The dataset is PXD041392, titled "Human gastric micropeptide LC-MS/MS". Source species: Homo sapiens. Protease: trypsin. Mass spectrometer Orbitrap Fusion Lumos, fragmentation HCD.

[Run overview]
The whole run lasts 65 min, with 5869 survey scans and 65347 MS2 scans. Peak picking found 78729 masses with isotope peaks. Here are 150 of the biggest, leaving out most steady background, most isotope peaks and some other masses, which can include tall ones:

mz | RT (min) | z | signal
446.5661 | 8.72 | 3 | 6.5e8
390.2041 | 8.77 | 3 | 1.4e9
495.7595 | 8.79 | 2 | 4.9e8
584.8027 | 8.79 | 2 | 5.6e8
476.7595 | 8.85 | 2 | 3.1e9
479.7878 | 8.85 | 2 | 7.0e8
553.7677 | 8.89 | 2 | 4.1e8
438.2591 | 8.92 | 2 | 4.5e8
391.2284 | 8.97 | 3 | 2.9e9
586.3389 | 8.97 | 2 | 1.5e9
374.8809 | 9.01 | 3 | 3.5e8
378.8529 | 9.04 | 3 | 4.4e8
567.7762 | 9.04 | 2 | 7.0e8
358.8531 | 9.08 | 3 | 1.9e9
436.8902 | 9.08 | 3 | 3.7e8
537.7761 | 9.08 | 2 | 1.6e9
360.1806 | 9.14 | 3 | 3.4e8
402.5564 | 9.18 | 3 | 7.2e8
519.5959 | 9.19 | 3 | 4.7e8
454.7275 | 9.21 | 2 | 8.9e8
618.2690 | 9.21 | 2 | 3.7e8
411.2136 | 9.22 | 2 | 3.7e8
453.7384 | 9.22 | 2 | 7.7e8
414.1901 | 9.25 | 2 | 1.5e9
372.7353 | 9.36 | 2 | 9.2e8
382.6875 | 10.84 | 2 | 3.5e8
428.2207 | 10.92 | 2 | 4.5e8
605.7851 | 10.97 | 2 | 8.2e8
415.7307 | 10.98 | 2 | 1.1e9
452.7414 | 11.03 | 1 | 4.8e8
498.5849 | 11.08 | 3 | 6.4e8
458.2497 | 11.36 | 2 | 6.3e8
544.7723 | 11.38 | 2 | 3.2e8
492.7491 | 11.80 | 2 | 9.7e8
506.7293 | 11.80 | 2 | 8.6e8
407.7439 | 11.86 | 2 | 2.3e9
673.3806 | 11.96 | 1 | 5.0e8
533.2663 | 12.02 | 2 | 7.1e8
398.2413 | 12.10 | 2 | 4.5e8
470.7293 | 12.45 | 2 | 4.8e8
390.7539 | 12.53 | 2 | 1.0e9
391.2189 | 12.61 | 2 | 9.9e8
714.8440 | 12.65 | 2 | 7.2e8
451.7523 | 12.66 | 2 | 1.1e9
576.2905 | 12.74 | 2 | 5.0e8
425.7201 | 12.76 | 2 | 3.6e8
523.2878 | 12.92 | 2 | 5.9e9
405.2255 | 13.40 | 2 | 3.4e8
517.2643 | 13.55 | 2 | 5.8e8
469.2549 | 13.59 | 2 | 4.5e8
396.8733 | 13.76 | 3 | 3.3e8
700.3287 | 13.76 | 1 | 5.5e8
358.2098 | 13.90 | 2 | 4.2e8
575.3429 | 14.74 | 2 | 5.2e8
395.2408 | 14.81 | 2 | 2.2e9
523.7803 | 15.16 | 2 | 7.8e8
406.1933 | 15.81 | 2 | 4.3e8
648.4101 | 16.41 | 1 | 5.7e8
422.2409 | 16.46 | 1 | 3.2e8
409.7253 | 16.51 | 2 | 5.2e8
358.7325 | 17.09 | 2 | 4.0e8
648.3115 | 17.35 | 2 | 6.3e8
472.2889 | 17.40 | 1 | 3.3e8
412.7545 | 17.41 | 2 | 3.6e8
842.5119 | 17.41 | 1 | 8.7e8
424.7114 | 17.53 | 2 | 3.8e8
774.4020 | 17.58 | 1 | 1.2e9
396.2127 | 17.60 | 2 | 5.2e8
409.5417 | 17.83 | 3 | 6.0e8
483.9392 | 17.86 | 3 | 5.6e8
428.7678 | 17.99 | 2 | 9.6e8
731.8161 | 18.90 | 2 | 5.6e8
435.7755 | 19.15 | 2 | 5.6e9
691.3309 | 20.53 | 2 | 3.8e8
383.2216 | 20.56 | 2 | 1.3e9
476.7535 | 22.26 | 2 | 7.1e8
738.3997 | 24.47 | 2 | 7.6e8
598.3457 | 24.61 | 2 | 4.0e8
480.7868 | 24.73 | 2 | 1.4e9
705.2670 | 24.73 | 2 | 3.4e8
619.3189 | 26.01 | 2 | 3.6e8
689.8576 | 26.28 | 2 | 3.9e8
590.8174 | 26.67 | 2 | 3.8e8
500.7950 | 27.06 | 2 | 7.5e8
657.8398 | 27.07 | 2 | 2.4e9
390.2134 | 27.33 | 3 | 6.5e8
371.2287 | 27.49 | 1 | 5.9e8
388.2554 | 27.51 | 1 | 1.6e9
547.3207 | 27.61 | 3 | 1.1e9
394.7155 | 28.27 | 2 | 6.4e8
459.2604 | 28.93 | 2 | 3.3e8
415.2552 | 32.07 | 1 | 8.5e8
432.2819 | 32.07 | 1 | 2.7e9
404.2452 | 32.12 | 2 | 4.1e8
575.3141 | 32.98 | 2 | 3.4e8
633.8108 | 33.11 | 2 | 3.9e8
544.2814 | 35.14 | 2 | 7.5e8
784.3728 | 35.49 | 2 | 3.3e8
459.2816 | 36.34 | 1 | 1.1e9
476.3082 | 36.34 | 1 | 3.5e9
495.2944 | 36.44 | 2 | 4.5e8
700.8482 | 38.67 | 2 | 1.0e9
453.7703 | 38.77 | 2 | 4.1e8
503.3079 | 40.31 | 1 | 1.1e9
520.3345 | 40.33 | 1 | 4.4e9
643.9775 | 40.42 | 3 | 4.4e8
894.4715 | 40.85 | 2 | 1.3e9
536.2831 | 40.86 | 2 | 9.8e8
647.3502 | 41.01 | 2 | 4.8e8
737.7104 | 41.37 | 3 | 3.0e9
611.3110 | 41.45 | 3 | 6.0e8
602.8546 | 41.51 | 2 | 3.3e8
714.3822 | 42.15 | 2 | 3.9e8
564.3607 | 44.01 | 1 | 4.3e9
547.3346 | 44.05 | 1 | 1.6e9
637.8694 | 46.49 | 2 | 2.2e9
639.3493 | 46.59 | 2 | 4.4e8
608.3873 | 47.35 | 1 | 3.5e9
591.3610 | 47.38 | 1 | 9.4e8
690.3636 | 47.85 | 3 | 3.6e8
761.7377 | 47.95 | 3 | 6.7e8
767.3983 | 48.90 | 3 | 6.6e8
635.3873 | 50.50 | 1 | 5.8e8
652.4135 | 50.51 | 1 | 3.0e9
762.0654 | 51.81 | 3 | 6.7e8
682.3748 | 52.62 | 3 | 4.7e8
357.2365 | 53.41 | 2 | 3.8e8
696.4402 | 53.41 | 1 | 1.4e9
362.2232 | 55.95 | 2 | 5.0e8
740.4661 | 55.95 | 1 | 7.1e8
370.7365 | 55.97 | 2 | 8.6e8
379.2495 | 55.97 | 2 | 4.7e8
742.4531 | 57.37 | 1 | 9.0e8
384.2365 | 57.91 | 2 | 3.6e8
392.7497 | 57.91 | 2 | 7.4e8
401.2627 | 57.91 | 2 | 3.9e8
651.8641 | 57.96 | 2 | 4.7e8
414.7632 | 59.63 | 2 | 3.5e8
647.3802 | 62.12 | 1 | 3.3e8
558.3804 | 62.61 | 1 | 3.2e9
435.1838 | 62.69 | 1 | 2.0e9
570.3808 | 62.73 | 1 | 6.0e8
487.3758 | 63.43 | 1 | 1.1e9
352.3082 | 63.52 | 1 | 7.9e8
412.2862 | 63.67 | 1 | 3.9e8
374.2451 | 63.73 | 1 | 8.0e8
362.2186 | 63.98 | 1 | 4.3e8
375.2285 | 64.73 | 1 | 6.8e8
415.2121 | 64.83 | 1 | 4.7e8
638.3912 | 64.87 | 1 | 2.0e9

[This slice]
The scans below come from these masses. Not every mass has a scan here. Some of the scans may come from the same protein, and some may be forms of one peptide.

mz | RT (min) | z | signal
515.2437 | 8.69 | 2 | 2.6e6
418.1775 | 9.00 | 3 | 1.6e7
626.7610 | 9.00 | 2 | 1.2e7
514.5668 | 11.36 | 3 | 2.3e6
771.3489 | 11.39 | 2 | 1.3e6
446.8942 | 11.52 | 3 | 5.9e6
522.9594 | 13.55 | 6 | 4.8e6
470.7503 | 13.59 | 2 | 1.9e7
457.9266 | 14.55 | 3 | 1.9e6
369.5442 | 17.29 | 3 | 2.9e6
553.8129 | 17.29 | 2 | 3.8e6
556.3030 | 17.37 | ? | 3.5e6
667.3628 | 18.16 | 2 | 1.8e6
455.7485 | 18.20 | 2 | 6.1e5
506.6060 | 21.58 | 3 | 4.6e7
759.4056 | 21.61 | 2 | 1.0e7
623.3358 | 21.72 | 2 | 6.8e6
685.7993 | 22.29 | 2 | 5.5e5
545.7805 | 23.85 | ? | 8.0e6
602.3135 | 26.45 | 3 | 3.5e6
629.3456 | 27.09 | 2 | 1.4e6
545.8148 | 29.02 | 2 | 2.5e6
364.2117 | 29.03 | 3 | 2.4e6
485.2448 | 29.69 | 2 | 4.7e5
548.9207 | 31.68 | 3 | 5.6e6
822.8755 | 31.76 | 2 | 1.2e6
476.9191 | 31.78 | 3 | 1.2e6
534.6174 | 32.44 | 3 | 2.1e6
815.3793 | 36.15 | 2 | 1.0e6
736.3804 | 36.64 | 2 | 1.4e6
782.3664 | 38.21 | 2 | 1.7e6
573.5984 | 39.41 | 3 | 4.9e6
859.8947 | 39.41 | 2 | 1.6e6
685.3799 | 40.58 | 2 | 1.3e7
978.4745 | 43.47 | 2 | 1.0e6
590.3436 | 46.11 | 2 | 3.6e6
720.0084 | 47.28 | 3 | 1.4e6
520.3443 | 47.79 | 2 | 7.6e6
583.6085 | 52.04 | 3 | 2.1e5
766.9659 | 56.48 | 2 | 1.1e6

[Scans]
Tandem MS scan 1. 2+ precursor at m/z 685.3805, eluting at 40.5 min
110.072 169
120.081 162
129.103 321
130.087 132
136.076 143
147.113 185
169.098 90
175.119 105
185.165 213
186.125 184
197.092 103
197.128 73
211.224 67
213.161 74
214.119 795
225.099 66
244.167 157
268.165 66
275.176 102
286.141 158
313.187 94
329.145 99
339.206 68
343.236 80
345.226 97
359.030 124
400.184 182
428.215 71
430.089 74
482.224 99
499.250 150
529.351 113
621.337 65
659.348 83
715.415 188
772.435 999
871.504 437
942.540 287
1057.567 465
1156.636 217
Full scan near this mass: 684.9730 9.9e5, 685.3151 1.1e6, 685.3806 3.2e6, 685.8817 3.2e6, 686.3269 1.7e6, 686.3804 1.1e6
Fragment matches: 186.125 -> a2 | 197.092 -> b2-NH3 | 214.119 -> b2 | 286.141 -> internal-VDA | 313.187 -> b3 | 329.145 -> internal-NVD | 345.226 -> y3 | 400.184 -> internal-NVDA | 428.215 -> b4 | 482.224 -> b5-NH3 | 499.250 -> b5 | 529.351 -> y5 | 715.415 -> y7 | 772.435 -> y8 | 871.504 -> y9 | 942.540 -> y10 | 1057.567 -> y11 | 1156.636 -> y12
Suggested sequence: VNVDAVGGEALGRL [high]
Protein: Hemoglobin subunit delta (HBD, P02042) (or a close relative)

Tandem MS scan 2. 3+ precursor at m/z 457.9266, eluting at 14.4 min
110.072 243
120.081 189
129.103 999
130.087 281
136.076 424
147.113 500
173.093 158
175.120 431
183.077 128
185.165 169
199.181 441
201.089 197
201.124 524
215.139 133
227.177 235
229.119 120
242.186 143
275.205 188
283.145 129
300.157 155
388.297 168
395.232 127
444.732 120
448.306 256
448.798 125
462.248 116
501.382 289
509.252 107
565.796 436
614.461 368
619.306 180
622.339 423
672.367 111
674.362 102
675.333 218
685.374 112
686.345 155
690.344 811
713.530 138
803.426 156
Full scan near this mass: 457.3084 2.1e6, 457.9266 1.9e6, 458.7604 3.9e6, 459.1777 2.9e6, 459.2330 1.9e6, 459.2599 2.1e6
Fragment matches: 175.120 -> y1 | 242.186 -> b2 | 444.732 -> y7^2 | 509.252 -> y8^2 | 565.796 -> y9^2 | 622.339 -> y10^2
Suggested sequence: KLLEGEEERLR [fairly high]
Protein: Prelamin-A/C (LMNA, P02545)

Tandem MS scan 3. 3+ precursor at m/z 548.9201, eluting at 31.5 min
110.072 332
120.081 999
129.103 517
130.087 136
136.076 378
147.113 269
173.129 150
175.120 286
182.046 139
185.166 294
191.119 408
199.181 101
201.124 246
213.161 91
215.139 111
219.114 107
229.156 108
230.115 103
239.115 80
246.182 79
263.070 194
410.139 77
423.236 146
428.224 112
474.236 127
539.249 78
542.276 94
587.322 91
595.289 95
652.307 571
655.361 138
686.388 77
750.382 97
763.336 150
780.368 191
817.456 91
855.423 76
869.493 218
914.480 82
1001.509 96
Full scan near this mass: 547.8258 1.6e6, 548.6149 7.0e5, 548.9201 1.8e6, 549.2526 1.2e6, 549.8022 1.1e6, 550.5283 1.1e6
Fragment matches: 110.072 -> imm. H | 120.081 -> imm. F | 129.103 -> y1-H2O | 130.087 -> y1-NH3 | 136.076 -> imm. Y | 147.113 -> y1 | 191.119 -> a2 | 219.114 -> b2 | 229.156 -> y2-NH3 | 246.182 -> y2 | 410.139 -> internal-FDM[Oxidation] | 914.480 -> y8 | 1001.509 -> y9
Suggested sequence: AFDM[Oxidation]YSGDVM[Oxidation]HLVK [fairly high]
Protein: Protein FAM3D (FAM3D, Q96BQ1)
Further peaks fit a co-eluting peptide: VIKDFM[Oxidation]IQGGDFTR, charge 3, m/z 548.28; its peaks: 175.120 -> y1 | 213.161 -> b2 | 423.236 -> y3 | 595.289 -> y5 | 652.307 -> y6 | 780.368 -> y7

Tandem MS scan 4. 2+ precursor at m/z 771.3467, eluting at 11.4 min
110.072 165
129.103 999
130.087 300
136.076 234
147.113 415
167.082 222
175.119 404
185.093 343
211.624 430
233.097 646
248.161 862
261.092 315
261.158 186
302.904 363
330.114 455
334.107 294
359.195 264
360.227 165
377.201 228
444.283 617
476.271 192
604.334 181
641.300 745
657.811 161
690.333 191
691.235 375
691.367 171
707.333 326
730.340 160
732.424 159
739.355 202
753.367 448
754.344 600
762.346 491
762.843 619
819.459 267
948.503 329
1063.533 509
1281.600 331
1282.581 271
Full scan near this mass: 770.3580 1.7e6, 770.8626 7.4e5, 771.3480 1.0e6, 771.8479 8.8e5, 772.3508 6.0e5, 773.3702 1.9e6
Fragment matches: 129.103 -> y1-H2O | 130.087 -> y1-NH3 | 147.113 -> y1 | 233.097 -> a2 | 248.161 -> y2 | 261.092 -> b2 | 330.114 -> b3-H2O | 334.107 -> internal-SMD | 359.195 -> y3-H2O | 377.201 -> y3 | 476.271 -> y4 | 604.334 -> y5 | 641.300 -> y11^2 | 732.424 -> y6 | 762.346 -> parent-H2O^2 | 762.843 -> parent-NH3^2 | 819.459 -> y7 | 948.503 -> y8 | 1063.533 -> y9 | 1281.600 -> y11
Suggested sequence: EMSMDESKQVETK [high]
Protein: Leiomodin-1 (LMOD1, P29536)

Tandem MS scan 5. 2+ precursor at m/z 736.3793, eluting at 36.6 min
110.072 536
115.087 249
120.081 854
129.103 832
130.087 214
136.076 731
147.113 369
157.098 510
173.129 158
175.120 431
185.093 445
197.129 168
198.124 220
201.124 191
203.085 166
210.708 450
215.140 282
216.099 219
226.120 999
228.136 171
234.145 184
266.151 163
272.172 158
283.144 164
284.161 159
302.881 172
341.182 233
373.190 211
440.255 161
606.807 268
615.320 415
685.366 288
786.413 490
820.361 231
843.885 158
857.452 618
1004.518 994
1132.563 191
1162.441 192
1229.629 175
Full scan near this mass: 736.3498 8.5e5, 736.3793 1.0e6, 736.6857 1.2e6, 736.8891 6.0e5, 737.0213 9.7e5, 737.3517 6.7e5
Fragment matches: 120.081 -> imm. F | 175.120 -> y1 | 215.140 -> a2 | 272.172 -> y2 | 373.190 -> internal-PQF | 606.807 -> y11-NH3^2 | 615.320 -> b5 | 685.366 -> y6 | 786.413 -> y7 | 857.452 -> y8 | 1004.518 -> y9 | 1229.629 -> y11
Suggested sequence: ELPQFATGENLPR [high]
Protein: Apoptosis inhibitor 5 (API5, Q9BZZ5)

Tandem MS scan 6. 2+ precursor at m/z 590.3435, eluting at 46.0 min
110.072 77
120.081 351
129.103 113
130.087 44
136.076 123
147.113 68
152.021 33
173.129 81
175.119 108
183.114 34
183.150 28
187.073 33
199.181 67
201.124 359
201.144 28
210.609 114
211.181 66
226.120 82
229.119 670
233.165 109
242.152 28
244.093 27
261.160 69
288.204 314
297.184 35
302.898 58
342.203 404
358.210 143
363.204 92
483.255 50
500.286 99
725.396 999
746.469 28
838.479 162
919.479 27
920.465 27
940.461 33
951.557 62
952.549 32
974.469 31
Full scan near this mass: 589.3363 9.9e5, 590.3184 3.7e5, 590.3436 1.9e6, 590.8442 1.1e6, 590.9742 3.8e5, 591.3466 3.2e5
Fragment matches: 175.119 -> y1 | 201.124 -> a2 | 226.120 -> internal-PQ | 229.119 -> b2 | 288.204 -> y2 | 342.203 -> b3 | 363.204 -> y6^2 | 483.255 -> y4-NH3 | 500.286 -> y4 | 725.396 -> y6 | 838.479 -> y7 | 951.557 -> y8
Suggested sequence: DLLLPQPDLR [high]
Protein: Leucine-rich alpha-2-glycoprotein (LRG1, P02750)

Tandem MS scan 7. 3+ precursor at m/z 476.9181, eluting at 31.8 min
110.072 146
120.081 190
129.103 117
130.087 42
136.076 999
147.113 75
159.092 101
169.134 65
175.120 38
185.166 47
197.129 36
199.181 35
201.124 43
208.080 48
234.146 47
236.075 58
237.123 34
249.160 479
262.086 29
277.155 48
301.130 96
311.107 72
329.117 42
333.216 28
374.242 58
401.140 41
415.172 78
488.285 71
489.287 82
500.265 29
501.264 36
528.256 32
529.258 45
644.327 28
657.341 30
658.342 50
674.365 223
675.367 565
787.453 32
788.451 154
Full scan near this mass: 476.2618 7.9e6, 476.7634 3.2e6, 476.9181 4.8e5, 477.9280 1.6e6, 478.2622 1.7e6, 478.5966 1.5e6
Fragment matches: none made
Suggested sequence: no confident match

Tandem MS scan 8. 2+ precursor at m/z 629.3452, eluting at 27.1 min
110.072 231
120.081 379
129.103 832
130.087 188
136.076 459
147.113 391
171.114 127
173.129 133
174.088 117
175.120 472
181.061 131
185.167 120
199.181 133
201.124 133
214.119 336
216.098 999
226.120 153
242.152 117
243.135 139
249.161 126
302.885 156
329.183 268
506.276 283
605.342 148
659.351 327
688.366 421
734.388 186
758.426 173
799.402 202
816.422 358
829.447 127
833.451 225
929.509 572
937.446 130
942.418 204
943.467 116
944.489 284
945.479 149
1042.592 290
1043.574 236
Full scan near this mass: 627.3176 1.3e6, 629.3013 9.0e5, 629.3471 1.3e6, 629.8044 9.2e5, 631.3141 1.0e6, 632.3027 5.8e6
Fragment matches: 175.120 -> y1 | 216.098 -> b2 | 329.183 -> b3 | 688.366 -> y6 | 799.402 -> y7-NH3 | 816.422 -> y7 | 929.509 -> y8 | 1042.592 -> y9
Suggested sequence: SQILQGEDIVR [high]
Protein: Apoptosis inhibitor 5 (API5, Q9BZZ5)

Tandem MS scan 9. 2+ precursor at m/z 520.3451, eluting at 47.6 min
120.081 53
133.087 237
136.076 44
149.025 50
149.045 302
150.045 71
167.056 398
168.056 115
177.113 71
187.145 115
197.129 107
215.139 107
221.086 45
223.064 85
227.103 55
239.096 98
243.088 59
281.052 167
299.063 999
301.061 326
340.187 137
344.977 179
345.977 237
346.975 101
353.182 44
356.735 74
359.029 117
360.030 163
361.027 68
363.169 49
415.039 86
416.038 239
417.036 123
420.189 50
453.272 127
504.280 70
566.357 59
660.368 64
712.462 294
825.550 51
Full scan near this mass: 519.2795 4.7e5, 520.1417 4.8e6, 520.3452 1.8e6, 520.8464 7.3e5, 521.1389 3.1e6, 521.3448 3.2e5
Fragment matches: 187.145 -> a2 | 197.129 -> b2-H2O | 215.139 -> b2 | 356.735 -> y6^2 | 712.462 -> y6 | 825.550 -> y7
Suggested sequence: LTIPEIIIK [very low]
Protein: Coagulation factor XIII A chain (F13A1, P00488), if the peptide is right

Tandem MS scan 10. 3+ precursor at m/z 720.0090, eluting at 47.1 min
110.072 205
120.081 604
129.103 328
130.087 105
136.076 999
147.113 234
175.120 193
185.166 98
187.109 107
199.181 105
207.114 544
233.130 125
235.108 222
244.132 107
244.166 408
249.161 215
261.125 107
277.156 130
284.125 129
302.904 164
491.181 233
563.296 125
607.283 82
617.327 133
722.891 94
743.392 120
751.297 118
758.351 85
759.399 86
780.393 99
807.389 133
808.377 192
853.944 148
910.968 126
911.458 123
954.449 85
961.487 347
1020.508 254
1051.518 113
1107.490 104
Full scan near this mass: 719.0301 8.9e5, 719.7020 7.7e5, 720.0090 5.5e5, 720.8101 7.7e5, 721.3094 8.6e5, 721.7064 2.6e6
Fragment matches: 120.081 -> imm. F | 129.103 -> y1-H2O | 130.087 -> y1-NH3 | 136.076 -> imm. Y | 147.113 -> y1 | 244.132 -> b2 | 244.166 -> y2 | 491.181 -> internal-PYDD | 607.283 -> y5 | 617.327 -> b5 | 743.392 -> y7-CH4SO | 751.297 -> internal-PYPYDD | 807.389 -> y7 | 954.449 -> y8 | 1051.518 -> y9 | 1107.490 -> b9
Suggested sequence: DKLPYPYDDPFSLM[Oxidation]TDPK [fairly high]
Protein: Glutathione peroxidase 2 (GPX2, P18283)

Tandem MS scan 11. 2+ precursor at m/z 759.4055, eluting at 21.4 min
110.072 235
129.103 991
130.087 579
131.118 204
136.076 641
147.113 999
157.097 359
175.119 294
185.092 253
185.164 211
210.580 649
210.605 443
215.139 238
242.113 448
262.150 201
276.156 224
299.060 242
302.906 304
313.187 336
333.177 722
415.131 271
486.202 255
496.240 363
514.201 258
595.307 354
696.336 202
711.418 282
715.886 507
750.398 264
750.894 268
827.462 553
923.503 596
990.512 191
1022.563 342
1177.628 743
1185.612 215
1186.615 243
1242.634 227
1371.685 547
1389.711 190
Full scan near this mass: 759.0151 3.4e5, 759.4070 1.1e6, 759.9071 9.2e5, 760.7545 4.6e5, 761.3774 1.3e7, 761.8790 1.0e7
Fragment matches: 129.103 -> y1-H2O | 130.087 -> y1-NH3 | 136.076 -> imm. Y | 147.113 -> y1 | 157.097 -> a2 | 185.092 -> b2 | 215.139 -> internal-TL | 242.113 -> b3 | 276.156 -> y2 | 333.177 -> y3 | 496.240 -> y4 | 595.307 -> y5 | 711.418 -> b7 | 715.886 -> y13^2 | 750.398 -> parent-H2O^2 | 750.894 -> parent-NH3^2 | 923.503 -> b9 | 1022.563 -> b10 | 1177.628 -> y10 | 1185.612 -> b11 | 1186.615 -> b11 M+1 | 1242.634 -> b12 | 1371.685 -> b13
Suggested sequence: SPGVTLRPDVYGEK [high]
Protein: Potassium-transporting ATPase subunit beta (ATP4B, P51164)

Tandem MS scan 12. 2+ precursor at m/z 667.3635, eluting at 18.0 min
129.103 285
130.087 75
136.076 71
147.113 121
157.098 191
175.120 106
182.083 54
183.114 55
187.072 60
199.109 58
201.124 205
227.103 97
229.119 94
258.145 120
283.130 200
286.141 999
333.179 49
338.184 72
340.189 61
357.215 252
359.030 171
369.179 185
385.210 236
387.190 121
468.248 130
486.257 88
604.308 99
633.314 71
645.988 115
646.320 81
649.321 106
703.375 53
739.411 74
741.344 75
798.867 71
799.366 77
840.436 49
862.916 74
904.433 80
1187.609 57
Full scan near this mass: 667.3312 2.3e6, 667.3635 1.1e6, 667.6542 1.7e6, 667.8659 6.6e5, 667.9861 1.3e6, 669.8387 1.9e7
Relative to scan 11, the neutral mass is about 184.08 Da lighter. Shared peaks include that scan's y1 and y3. Shifted by that mass: that scan's b9 to 739.411 (b7 here), b13 to 1187.609 (b11 here).
Fragment matches: 129.103 -> a2 | 130.087 -> y1-NH3 | 136.076 -> imm. Y | 147.113 -> y1 | 157.098 -> b2 | 258.145 -> b3 | 333.179 -> y3 | 739.411 -> b7 | 1187.609 -> b11
Suggested sequence: GVTLRPDVYGEK [medium]
Protein: Potassium-transporting ATPase subunit beta (ATP4B, P51164), if the peptide is right

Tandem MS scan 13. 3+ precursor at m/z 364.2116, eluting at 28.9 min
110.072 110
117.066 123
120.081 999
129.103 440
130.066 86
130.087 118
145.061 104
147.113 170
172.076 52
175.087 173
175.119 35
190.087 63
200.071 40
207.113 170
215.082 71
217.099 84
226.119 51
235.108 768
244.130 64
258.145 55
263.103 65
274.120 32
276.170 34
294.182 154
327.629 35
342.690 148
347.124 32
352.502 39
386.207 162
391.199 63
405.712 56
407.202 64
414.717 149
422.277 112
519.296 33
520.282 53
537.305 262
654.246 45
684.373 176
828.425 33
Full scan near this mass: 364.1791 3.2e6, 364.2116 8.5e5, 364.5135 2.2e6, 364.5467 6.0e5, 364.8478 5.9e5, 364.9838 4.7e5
Fragment matches: 129.103 -> y1-H2O | 130.066 -> y2-NH3^2 | 130.087 -> y1-NH3 | 147.113 -> y1 | 258.145 -> y2-H2O | 407.202 -> y3 | 520.282 -> y4
Suggested sequence: IKITDLMEK [fairly high]
Protein: Myeloid cell nuclear differentiation antigen (MNDA, P41218)
Further peaks fit a co-eluting peptide: DFGSFDKFK, charge 3, m/z 364.18; its peaks: 263.103 -> b2 | 294.182 -> y2 | 422.277 -> y3 | 537.305 -> y4 | 684.373 -> y5 | 828.425 -> y7

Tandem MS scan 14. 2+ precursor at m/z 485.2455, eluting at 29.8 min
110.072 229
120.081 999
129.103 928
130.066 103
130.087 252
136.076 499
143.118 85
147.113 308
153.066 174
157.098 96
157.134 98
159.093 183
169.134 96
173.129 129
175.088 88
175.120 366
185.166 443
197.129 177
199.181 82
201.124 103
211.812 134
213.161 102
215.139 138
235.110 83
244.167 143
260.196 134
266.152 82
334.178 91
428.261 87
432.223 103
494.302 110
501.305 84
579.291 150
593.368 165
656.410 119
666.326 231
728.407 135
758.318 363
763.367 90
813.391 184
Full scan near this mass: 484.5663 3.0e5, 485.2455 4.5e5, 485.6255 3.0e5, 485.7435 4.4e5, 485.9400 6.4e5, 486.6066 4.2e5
Fragment matches: 120.081 -> imm. F | 129.103 -> a2 | 157.098 -> b2 | 175.120 -> y1 | 334.178 -> internal-VFS | 432.223 -> y4 | 579.291 -> y5 | 666.326 -> y6 | 813.391 -> y7
Suggested sequence: GVFSFEAGR [high]
Protein: Docking protein 3 (DOK3, Q7L591)

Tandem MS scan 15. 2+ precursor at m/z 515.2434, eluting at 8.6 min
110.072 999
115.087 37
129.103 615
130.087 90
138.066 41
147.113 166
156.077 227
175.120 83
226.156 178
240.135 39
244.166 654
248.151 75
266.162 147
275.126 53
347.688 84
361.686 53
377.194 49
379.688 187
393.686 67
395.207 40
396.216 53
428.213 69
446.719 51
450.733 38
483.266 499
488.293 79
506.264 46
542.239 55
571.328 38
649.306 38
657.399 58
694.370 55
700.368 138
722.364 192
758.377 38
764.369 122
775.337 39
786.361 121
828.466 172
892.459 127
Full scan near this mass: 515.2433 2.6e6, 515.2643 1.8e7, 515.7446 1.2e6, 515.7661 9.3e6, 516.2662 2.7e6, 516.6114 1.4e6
Fragment matches: 110.072 -> imm. H | 138.066 -> y1-H2O | 156.077 -> y1 | 240.135 -> y4-H2O^2 | 275.126 -> b2 | 446.719 -> y7^2 | 775.337 -> b6
Suggested sequence: HHEEEIVH [very low]
Protein: ATPase inhibitor, mitochondrial (ATP5IF1, Q9UII2), if the peptide is right

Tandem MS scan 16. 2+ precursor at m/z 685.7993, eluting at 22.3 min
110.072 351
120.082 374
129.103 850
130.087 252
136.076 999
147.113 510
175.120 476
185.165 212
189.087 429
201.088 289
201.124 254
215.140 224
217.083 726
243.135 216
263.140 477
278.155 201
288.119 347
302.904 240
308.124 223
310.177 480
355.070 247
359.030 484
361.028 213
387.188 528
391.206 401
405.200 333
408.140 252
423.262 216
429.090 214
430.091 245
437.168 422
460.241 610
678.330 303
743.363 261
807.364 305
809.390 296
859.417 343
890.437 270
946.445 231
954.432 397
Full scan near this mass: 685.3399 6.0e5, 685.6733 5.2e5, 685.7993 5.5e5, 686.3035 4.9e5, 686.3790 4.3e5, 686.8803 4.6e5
Fragment matches: 120.082 -> imm. F | 175.120 -> y1 | 189.087 -> a2 | 217.083 -> b2 | 288.119 -> b3 | 678.330 -> y5 | 807.364 -> y6 | 890.437 -> y7-CH4SO | 954.432 -> y7
Suggested sequence: SEAEFEEIM[Oxidation]NR [high]
Protein: Cleavage and polyadenylation specificity factor subunit 6 (CPSF6, Q16630)

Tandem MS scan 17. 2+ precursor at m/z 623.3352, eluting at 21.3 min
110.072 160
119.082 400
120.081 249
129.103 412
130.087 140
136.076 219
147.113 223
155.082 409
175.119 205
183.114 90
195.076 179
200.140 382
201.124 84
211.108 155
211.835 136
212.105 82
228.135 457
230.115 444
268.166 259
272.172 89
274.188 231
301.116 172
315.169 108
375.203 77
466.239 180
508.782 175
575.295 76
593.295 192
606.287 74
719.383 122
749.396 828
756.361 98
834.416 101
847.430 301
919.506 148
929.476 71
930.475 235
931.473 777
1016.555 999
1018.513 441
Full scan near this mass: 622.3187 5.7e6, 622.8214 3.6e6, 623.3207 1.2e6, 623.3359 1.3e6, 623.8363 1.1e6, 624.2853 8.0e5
Fragment matches: 136.076 -> imm. Y | 175.119 -> y1 | 212.105 -> b2-H2O | 230.115 -> b2 | 268.166 -> internal-PGL | 274.188 -> y2 | 315.169 -> internal-SQV | 375.203 -> y6^2 | 508.782 -> y9^2 | 749.396 -> y6 | 919.506 -> y8 | 1016.555 -> y9
Suggested sequence: TQPGLPYSQVR [high]
Protein: Neutrophil cytosol factor 2 (NCF2, P19878)

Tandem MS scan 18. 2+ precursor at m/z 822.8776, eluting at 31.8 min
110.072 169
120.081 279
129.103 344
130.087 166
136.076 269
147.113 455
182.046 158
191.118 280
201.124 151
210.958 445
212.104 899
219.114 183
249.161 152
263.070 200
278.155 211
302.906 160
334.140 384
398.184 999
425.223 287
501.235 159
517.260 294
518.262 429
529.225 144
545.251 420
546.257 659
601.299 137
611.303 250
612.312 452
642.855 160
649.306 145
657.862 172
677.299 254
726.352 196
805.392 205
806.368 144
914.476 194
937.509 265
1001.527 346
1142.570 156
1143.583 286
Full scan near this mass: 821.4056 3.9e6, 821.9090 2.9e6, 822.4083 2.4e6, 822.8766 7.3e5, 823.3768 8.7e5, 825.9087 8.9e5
Same neutral mass as scan 3, at another charge and at about the same time. Shared peaks include scan 3's b2, y1 and y8.
Fragment matches: 110.072 -> imm. H | 120.081 -> imm. F | 129.103 -> y1-H2O | 130.087 -> y1-NH3 | 136.076 -> imm. Y | 147.113 -> y1 | 191.118 -> a2 | 219.114 -> b2 | 334.140 -> b3 | 398.184 -> internal-M[Oxidation]HL | 914.476 -> y8 | 937.509 -> y9-CH4SO
Suggested sequence: AFDM[Oxidation]YSGDVM[Oxidation]HLVK [fairly high]
Protein: Protein FAM3D (FAM3D, Q96BQ1)

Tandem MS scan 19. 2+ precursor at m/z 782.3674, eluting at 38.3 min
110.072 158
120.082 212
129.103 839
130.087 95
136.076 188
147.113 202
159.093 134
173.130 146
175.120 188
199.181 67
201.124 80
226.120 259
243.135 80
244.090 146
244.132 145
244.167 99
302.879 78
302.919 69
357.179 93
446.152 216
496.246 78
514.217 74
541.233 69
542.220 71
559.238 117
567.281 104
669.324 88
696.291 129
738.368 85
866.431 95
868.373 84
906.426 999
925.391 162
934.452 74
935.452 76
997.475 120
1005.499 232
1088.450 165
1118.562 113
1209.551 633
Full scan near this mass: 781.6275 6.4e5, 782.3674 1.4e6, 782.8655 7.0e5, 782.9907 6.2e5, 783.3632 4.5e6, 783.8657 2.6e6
Fragment matches: 129.103 -> y1-H2O | 130.087 -> y1-NH3 | 147.113 -> y1 | 357.179 -> internal-NEL | 446.152 -> b4 | 541.233 -> b5-H2O | 542.220 -> b5-NH3 | 559.238 -> b5 | 696.291 -> y6 | 906.426 -> y8 | 1005.499 -> y9 | 1118.562 -> y10
Suggested sequence: DSNELVPLSEDSMK [fairly high]
Protein: Neutrophil cytosol factor 2 (NCF2, P19878)

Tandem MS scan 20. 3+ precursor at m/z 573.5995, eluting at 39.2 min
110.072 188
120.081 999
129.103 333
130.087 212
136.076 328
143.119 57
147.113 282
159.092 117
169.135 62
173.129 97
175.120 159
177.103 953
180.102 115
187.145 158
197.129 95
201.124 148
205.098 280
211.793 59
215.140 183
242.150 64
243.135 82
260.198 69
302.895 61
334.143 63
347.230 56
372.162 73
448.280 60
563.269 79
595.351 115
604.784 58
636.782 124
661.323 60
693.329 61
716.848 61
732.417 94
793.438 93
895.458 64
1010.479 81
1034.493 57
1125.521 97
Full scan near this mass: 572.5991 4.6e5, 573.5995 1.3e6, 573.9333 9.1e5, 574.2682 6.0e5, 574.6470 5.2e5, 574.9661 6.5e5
Fragment matches: 110.072 -> imm. H | 120.081 -> imm. F | 129.103 -> y1-H2O | 130.087 -> y1-NH3 | 136.076 -> imm. Y | 147.113 -> y1 | 173.129 -> internal-SI-CO | 177.103 -> a2 | 201.124 -> internal-SI | 205.098 -> b2 | 215.140 -> internal-EL-CO | 243.135 -> internal-EL | 260.198 -> y2 | 334.143 -> b3 | 347.230 -> y3 | 448.280 -> y4 | 563.269 -> y9^2 | 595.351 -> y5 | 604.784 -> y10-CH4SO^2 | 636.782 -> y10^2 | 661.323 -> y11-CH4SO^2 | 693.329 -> y11^2 | 732.417 -> y6 | 895.458 -> y7 | 1010.479 -> y8 | 1125.521 -> y9
Suggested sequence: GFELM[Oxidation]DDYHFTSIK [high]
Protein: Myeloid cell nuclear differentiation antigen (MNDA, P41218)

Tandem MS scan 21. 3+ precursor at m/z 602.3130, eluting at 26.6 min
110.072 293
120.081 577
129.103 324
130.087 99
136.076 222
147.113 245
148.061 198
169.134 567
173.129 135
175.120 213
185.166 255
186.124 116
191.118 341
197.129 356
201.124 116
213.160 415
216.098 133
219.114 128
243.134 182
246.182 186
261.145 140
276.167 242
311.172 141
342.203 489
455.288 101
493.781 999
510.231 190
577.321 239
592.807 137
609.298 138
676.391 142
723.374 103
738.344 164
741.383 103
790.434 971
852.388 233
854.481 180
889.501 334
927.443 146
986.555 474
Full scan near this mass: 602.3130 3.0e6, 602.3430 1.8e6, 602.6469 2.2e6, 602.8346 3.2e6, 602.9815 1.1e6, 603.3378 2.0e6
Fragment matches: 110.072 -> imm. H | 510.231 -> b5 | 609.298 -> b6 | 738.344 -> b7 | 852.388 -> b8 | 854.481 -> y8
Suggested sequence: DGTHVVENVDATHIGKL [fairly high]
Protein: Coagulation factor XIII A chain (F13A1, P00488)

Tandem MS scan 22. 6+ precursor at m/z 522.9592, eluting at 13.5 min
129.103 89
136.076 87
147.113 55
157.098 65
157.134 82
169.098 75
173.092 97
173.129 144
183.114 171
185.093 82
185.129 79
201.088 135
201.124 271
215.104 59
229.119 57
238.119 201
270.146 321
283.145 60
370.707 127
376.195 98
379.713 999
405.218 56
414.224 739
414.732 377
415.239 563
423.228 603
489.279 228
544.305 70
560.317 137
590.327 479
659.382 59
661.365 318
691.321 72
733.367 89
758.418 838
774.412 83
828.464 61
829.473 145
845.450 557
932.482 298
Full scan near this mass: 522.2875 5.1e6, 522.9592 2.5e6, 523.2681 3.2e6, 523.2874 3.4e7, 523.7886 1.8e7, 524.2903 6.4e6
Fragment matches: none made
Suggested sequence: no reliable match

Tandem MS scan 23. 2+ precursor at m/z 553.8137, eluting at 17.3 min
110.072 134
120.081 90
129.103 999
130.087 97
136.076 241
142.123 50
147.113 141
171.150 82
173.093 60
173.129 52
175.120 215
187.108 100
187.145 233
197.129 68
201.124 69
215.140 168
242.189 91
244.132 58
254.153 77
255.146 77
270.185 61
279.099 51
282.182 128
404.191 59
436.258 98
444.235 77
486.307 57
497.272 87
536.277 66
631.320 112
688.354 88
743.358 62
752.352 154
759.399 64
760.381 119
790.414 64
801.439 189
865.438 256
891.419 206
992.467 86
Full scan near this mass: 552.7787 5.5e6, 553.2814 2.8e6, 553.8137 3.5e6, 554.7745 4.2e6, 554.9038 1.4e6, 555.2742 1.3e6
Fragment matches: 129.103 -> y1-H2O | 130.087 -> y1-NH3 | 147.113 -> y1 | 242.189 -> b2 | 497.272 -> y8^2 | 536.277 -> y4 | 688.354 -> y6-CH4SO | 752.352 -> y6 | 801.439 -> y7-CH4SO | 865.438 -> y7
Suggested sequence: IKITDLM[Oxidation]EK [high]
Protein: Myeloid cell nuclear differentiation antigen (MNDA, P41218)

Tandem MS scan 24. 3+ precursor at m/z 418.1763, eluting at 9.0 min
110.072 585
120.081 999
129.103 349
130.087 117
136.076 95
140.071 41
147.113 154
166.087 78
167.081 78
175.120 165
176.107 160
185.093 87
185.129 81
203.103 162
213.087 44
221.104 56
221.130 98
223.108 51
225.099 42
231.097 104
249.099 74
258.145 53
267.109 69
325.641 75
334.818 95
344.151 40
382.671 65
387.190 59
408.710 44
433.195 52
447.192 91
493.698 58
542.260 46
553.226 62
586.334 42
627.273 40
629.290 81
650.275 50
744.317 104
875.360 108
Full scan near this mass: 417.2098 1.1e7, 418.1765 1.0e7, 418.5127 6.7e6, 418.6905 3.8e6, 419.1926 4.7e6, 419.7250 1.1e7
Fragment matches: 110.072 -> imm. H | 120.081 -> imm. F | 129.103 -> y1-H2O | 130.087 -> y1-NH3 | 147.113 -> y1 | 203.103 -> y3^2 | 213.087 -> internal-TE-H2O | 221.130 -> a2 | 225.099 -> internal-SH | 231.097 -> internal-TE | 249.099 -> internal-HE-H2O | 258.145 -> y2-H2O | 267.109 -> internal-HE | 387.190 -> y3-H2O | 493.698 -> y8-H2O^2 | 542.260 -> y4 | 553.226 -> y9^2 | 629.290 -> y5 | 744.317 -> y6 | 875.360 -> y7
Suggested sequence: FTEMDSHEEK [high]
Protein: Coatomer subunit delta (ARCN1, P48444)

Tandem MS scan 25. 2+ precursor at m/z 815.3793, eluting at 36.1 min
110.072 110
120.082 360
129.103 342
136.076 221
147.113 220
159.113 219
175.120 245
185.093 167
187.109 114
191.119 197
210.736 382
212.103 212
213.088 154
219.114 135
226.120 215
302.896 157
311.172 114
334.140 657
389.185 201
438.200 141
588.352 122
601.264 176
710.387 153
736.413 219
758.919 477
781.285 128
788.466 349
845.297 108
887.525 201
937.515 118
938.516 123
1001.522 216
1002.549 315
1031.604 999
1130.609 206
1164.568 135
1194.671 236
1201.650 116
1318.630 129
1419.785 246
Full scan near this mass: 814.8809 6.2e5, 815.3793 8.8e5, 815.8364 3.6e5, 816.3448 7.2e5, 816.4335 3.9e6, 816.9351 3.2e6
Fragment matches: 110.072 -> imm. H | 120.082 -> imm. F | 129.103 -> y1-H2O | 136.076 -> imm. Y | 147.113 -> y1 | 191.119 -> a2 | 219.114 -> b2 | 334.140 -> b3 | 937.515 -> y9-CH4SO | 938.516 -> y9-CH4SO M+1 | 1001.522 -> y9 | 1164.568 -> y10
Suggested sequence: AFDMYSGDVM[Oxidation]HLVK selected as M+1 [medium]
Protein: Protein FAM3D (FAM3D, Q96BQ1), if the peptide is right

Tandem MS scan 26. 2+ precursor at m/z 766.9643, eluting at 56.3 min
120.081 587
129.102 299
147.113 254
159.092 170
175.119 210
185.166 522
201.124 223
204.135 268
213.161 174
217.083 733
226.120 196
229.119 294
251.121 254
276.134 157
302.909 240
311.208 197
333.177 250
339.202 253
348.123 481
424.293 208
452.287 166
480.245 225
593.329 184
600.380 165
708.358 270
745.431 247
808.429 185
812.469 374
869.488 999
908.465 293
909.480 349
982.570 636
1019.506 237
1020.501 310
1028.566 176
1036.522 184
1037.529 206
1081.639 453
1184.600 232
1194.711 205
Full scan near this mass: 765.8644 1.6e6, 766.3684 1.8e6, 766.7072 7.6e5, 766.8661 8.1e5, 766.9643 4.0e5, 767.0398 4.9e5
Fragment matches: 175.119 -> y1 | 226.120 -> b3 | 311.208 -> a4 | 339.202 -> b4 | 424.293 -> a5 | 452.287 -> b5 | 600.380 -> y5 | 812.469 -> y7 | 869.488 -> y8 | 982.570 -> y9 | 1081.639 -> y10 | 1194.711 -> y11
Suggested sequence: GPALLVLGPDAIQLR [high]
Protein: Docking protein 3 (DOK3, Q7L591)
Further peaks fit a co-eluting peptide: TDMFQTVDLFEGK, charge 2, m/z 765.87; its peaks: 147.113 -> y1 | 204.135 -> y2 | 217.083 -> b2 | 333.177 -> y3 | 348.123 -> b3 | 480.245 -> y4 | 593.329 -> y5 | 708.358 -> y6

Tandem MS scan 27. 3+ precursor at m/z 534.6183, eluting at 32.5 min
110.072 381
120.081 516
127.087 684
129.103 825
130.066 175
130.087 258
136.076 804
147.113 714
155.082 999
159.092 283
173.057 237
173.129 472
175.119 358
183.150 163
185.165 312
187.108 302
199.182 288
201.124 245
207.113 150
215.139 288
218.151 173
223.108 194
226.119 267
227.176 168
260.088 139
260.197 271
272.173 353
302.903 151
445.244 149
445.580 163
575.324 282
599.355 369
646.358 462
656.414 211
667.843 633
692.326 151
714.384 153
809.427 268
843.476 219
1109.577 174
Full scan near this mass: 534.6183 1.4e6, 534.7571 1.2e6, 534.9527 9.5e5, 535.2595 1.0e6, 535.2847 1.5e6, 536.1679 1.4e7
Fragment matches: 120.081 -> imm. F | 127.087 -> a2 | 129.103 -> y1-H2O | 130.087 -> y1-NH3 | 147.113 -> y1 | 155.082 -> b2 | 159.092 -> imm. W | 201.124 -> y2-NH3 | 218.151 -> y2 | 667.843 -> y11^2 | 1109.577 -> y9
Suggested sequence: GPLPQSFDKEWVAK [fairly high]
Protein: Cytochrome c oxidase subunit 4 isoform 1, mitochondrial (COX4I1, P13073)

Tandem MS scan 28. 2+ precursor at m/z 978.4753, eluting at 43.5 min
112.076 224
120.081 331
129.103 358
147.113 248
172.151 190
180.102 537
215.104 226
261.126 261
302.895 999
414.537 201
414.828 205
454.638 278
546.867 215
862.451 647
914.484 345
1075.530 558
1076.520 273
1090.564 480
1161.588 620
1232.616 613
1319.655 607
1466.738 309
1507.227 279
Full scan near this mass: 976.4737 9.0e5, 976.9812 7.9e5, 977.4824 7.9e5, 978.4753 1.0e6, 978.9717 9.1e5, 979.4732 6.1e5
Fragment matches: 120.081 -> imm. F | 261.126 -> b2 | 862.451 -> y7 | 1090.564 -> y9 | 1161.588 -> y10 | 1319.655 -> y12 | 1466.738 -> y13
Suggested sequence: LM[Oxidation]NDFSAALN[Deamidated]NFQAVQR [fairly high]
Protein: Syntaxin-12 (STX12, Q86Y82)

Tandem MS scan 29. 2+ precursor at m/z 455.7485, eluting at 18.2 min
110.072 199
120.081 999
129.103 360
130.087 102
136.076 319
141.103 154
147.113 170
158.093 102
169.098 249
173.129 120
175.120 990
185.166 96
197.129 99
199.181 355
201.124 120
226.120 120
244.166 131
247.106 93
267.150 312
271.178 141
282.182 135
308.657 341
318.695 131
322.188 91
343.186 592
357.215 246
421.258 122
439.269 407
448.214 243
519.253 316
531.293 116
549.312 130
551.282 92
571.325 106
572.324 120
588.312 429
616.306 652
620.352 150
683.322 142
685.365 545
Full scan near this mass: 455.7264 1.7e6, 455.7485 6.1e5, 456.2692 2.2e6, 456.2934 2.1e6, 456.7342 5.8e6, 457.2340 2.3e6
Fragment matches: 110.072 -> imm. H | 158.093 -> y1-NH3 | 175.120 -> y1 | 357.215 -> b3 | 683.322 -> y5
Suggested sequence: KVEHNQR [medium]
Protein: Cytochrome P450 2A13 (CYP2A13, Q16696) (or a close relative), if the peptide is right

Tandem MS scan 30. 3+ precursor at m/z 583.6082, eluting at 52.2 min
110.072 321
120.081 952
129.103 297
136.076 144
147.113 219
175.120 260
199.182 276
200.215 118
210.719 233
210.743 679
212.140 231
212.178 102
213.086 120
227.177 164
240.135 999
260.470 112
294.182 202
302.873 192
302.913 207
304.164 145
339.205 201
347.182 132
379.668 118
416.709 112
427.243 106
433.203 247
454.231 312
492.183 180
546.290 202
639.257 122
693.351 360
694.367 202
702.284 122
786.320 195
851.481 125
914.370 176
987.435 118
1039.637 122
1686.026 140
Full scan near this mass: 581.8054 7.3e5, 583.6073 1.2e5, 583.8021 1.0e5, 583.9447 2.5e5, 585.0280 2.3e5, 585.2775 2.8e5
Fragment matches: 110.072 -> imm. H | 120.081 -> imm. F | 175.120 -> y1 | 304.164 -> y2 | 347.182 -> y5^2 | 433.203 -> y3 | 492.183 -> b4 | 546.290 -> y4 | 639.257 -> b5 | 693.351 -> y5 | 786.320 -> b6 | 914.370 -> b7
Suggested sequence: [Gln->pyro-Glu]-QQDHFFQAAFLEER [high]
Protein: Pleckstrin (PLEK, P08567)

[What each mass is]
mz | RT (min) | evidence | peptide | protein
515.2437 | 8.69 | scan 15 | HHEEEIVH (only a guess) | ATP5IF1, if the peptide is right
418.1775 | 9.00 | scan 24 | FTEMDSHEEK | ARCN1
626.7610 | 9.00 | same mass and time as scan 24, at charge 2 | FTEMDSHEEK | ARCN1
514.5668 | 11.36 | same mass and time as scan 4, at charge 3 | EMSMDESKQVETK | LMOD1
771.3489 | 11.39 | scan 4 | EMSMDESKQVETK | LMOD1
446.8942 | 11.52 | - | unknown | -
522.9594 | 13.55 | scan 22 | unknown | -
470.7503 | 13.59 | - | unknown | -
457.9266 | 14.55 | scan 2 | KLLEGEEERLR | LMNA
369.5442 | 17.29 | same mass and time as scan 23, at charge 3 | IKITDLM[Oxidation]EK | MNDA
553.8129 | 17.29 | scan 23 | IKITDLM[Oxidation]EK | MNDA
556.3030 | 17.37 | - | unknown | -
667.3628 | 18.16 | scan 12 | GVTLRPDVYGEK (uncertain) | ATP4B, if the peptide is right
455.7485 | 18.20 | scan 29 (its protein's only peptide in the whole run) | KVEHNQR (uncertain) | CYP2A13 (or a close relative), if the peptide is right (rests on one peptide)
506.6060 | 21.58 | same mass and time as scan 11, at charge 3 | SPGVTLRPDVYGEK | ATP4B
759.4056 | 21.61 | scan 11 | SPGVTLRPDVYGEK | ATP4B
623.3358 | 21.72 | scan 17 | TQPGLPYSQVR | NCF2
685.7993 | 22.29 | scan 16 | SEAEFEEIM[Oxidation]NR | CPSF6
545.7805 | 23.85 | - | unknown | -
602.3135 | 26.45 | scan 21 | DGTHVVENVDATHIGKL | F13A1
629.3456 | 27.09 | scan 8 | SQILQGEDIVR | API5
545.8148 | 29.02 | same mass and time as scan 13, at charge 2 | IKITDLMEK | MNDA
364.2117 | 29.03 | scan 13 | IKITDLMEK | MNDA
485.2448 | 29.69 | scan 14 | GVFSFEAGR | DOK3
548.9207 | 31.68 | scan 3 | AFDM[Oxidation]YSGDVM[Oxidation]HLVK | FAM3D
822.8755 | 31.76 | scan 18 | AFDM[Oxidation]YSGDVM[Oxidation]HLVK | FAM3D
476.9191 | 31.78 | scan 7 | unknown | -
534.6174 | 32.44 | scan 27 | GPLPQSFDKEWVAK | COX4I1
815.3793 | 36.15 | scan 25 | AFDMYSGDVM[Oxidation]HLVK selected as M+1 (uncertain) | FAM3D, if the peptide is right
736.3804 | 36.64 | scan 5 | ELPQFATGENLPR | API5
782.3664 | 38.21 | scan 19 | DSNELVPLSEDSMK | NCF2
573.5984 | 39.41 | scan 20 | GFELM[Oxidation]DDYHFTSIK | MNDA
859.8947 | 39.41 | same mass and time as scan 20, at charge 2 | GFELM[Oxidation]DDYHFTSIK | MNDA
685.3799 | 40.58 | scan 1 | VNVDAVGGEALGRL | HBD (or a close relative)
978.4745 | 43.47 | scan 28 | LM[Oxidation]NDFSAALN[Deamidated]NFQAVQR | STX12
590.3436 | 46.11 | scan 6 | DLLLPQPDLR | LRG1
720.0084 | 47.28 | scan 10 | DKLPYPYDDPFSLM[Oxidation]TDPK | GPX2
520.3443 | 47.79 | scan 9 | LTIPEIIIK (only a guess) | F13A1, if the peptide is right
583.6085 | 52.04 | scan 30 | [Gln->pyro-Glu]-QQDHFFQAAFLEER | PLEK
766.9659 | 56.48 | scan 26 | GPALLVLGPDAIQLR | DOK3

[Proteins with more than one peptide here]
- Scans 5 and 8: 2 peptides of Apoptosis inhibitor 5 (API5, Q9BZZ5). These scans cover residues 85-97 and 138-148 of its 524 residues.
- Scans 13, 20 and 23: 2 peptides of Myeloid cell nuclear differentiation antigen (MNDA, P41218). These scans cover residues 13-26 and 46-54 of its 407 residues.
- Scans 14 and 26: 2 peptides of Docking protein 3 (DOK3, Q7L591). These scans cover residues 234-248 and 272-280 of its 496 residues.
- Scans 17 and 19: 2 peptides of Neutrophil cytosol factor 2 (NCF2, P19878). These scans cover residues 366-376 and 398-411 of its 526 residues.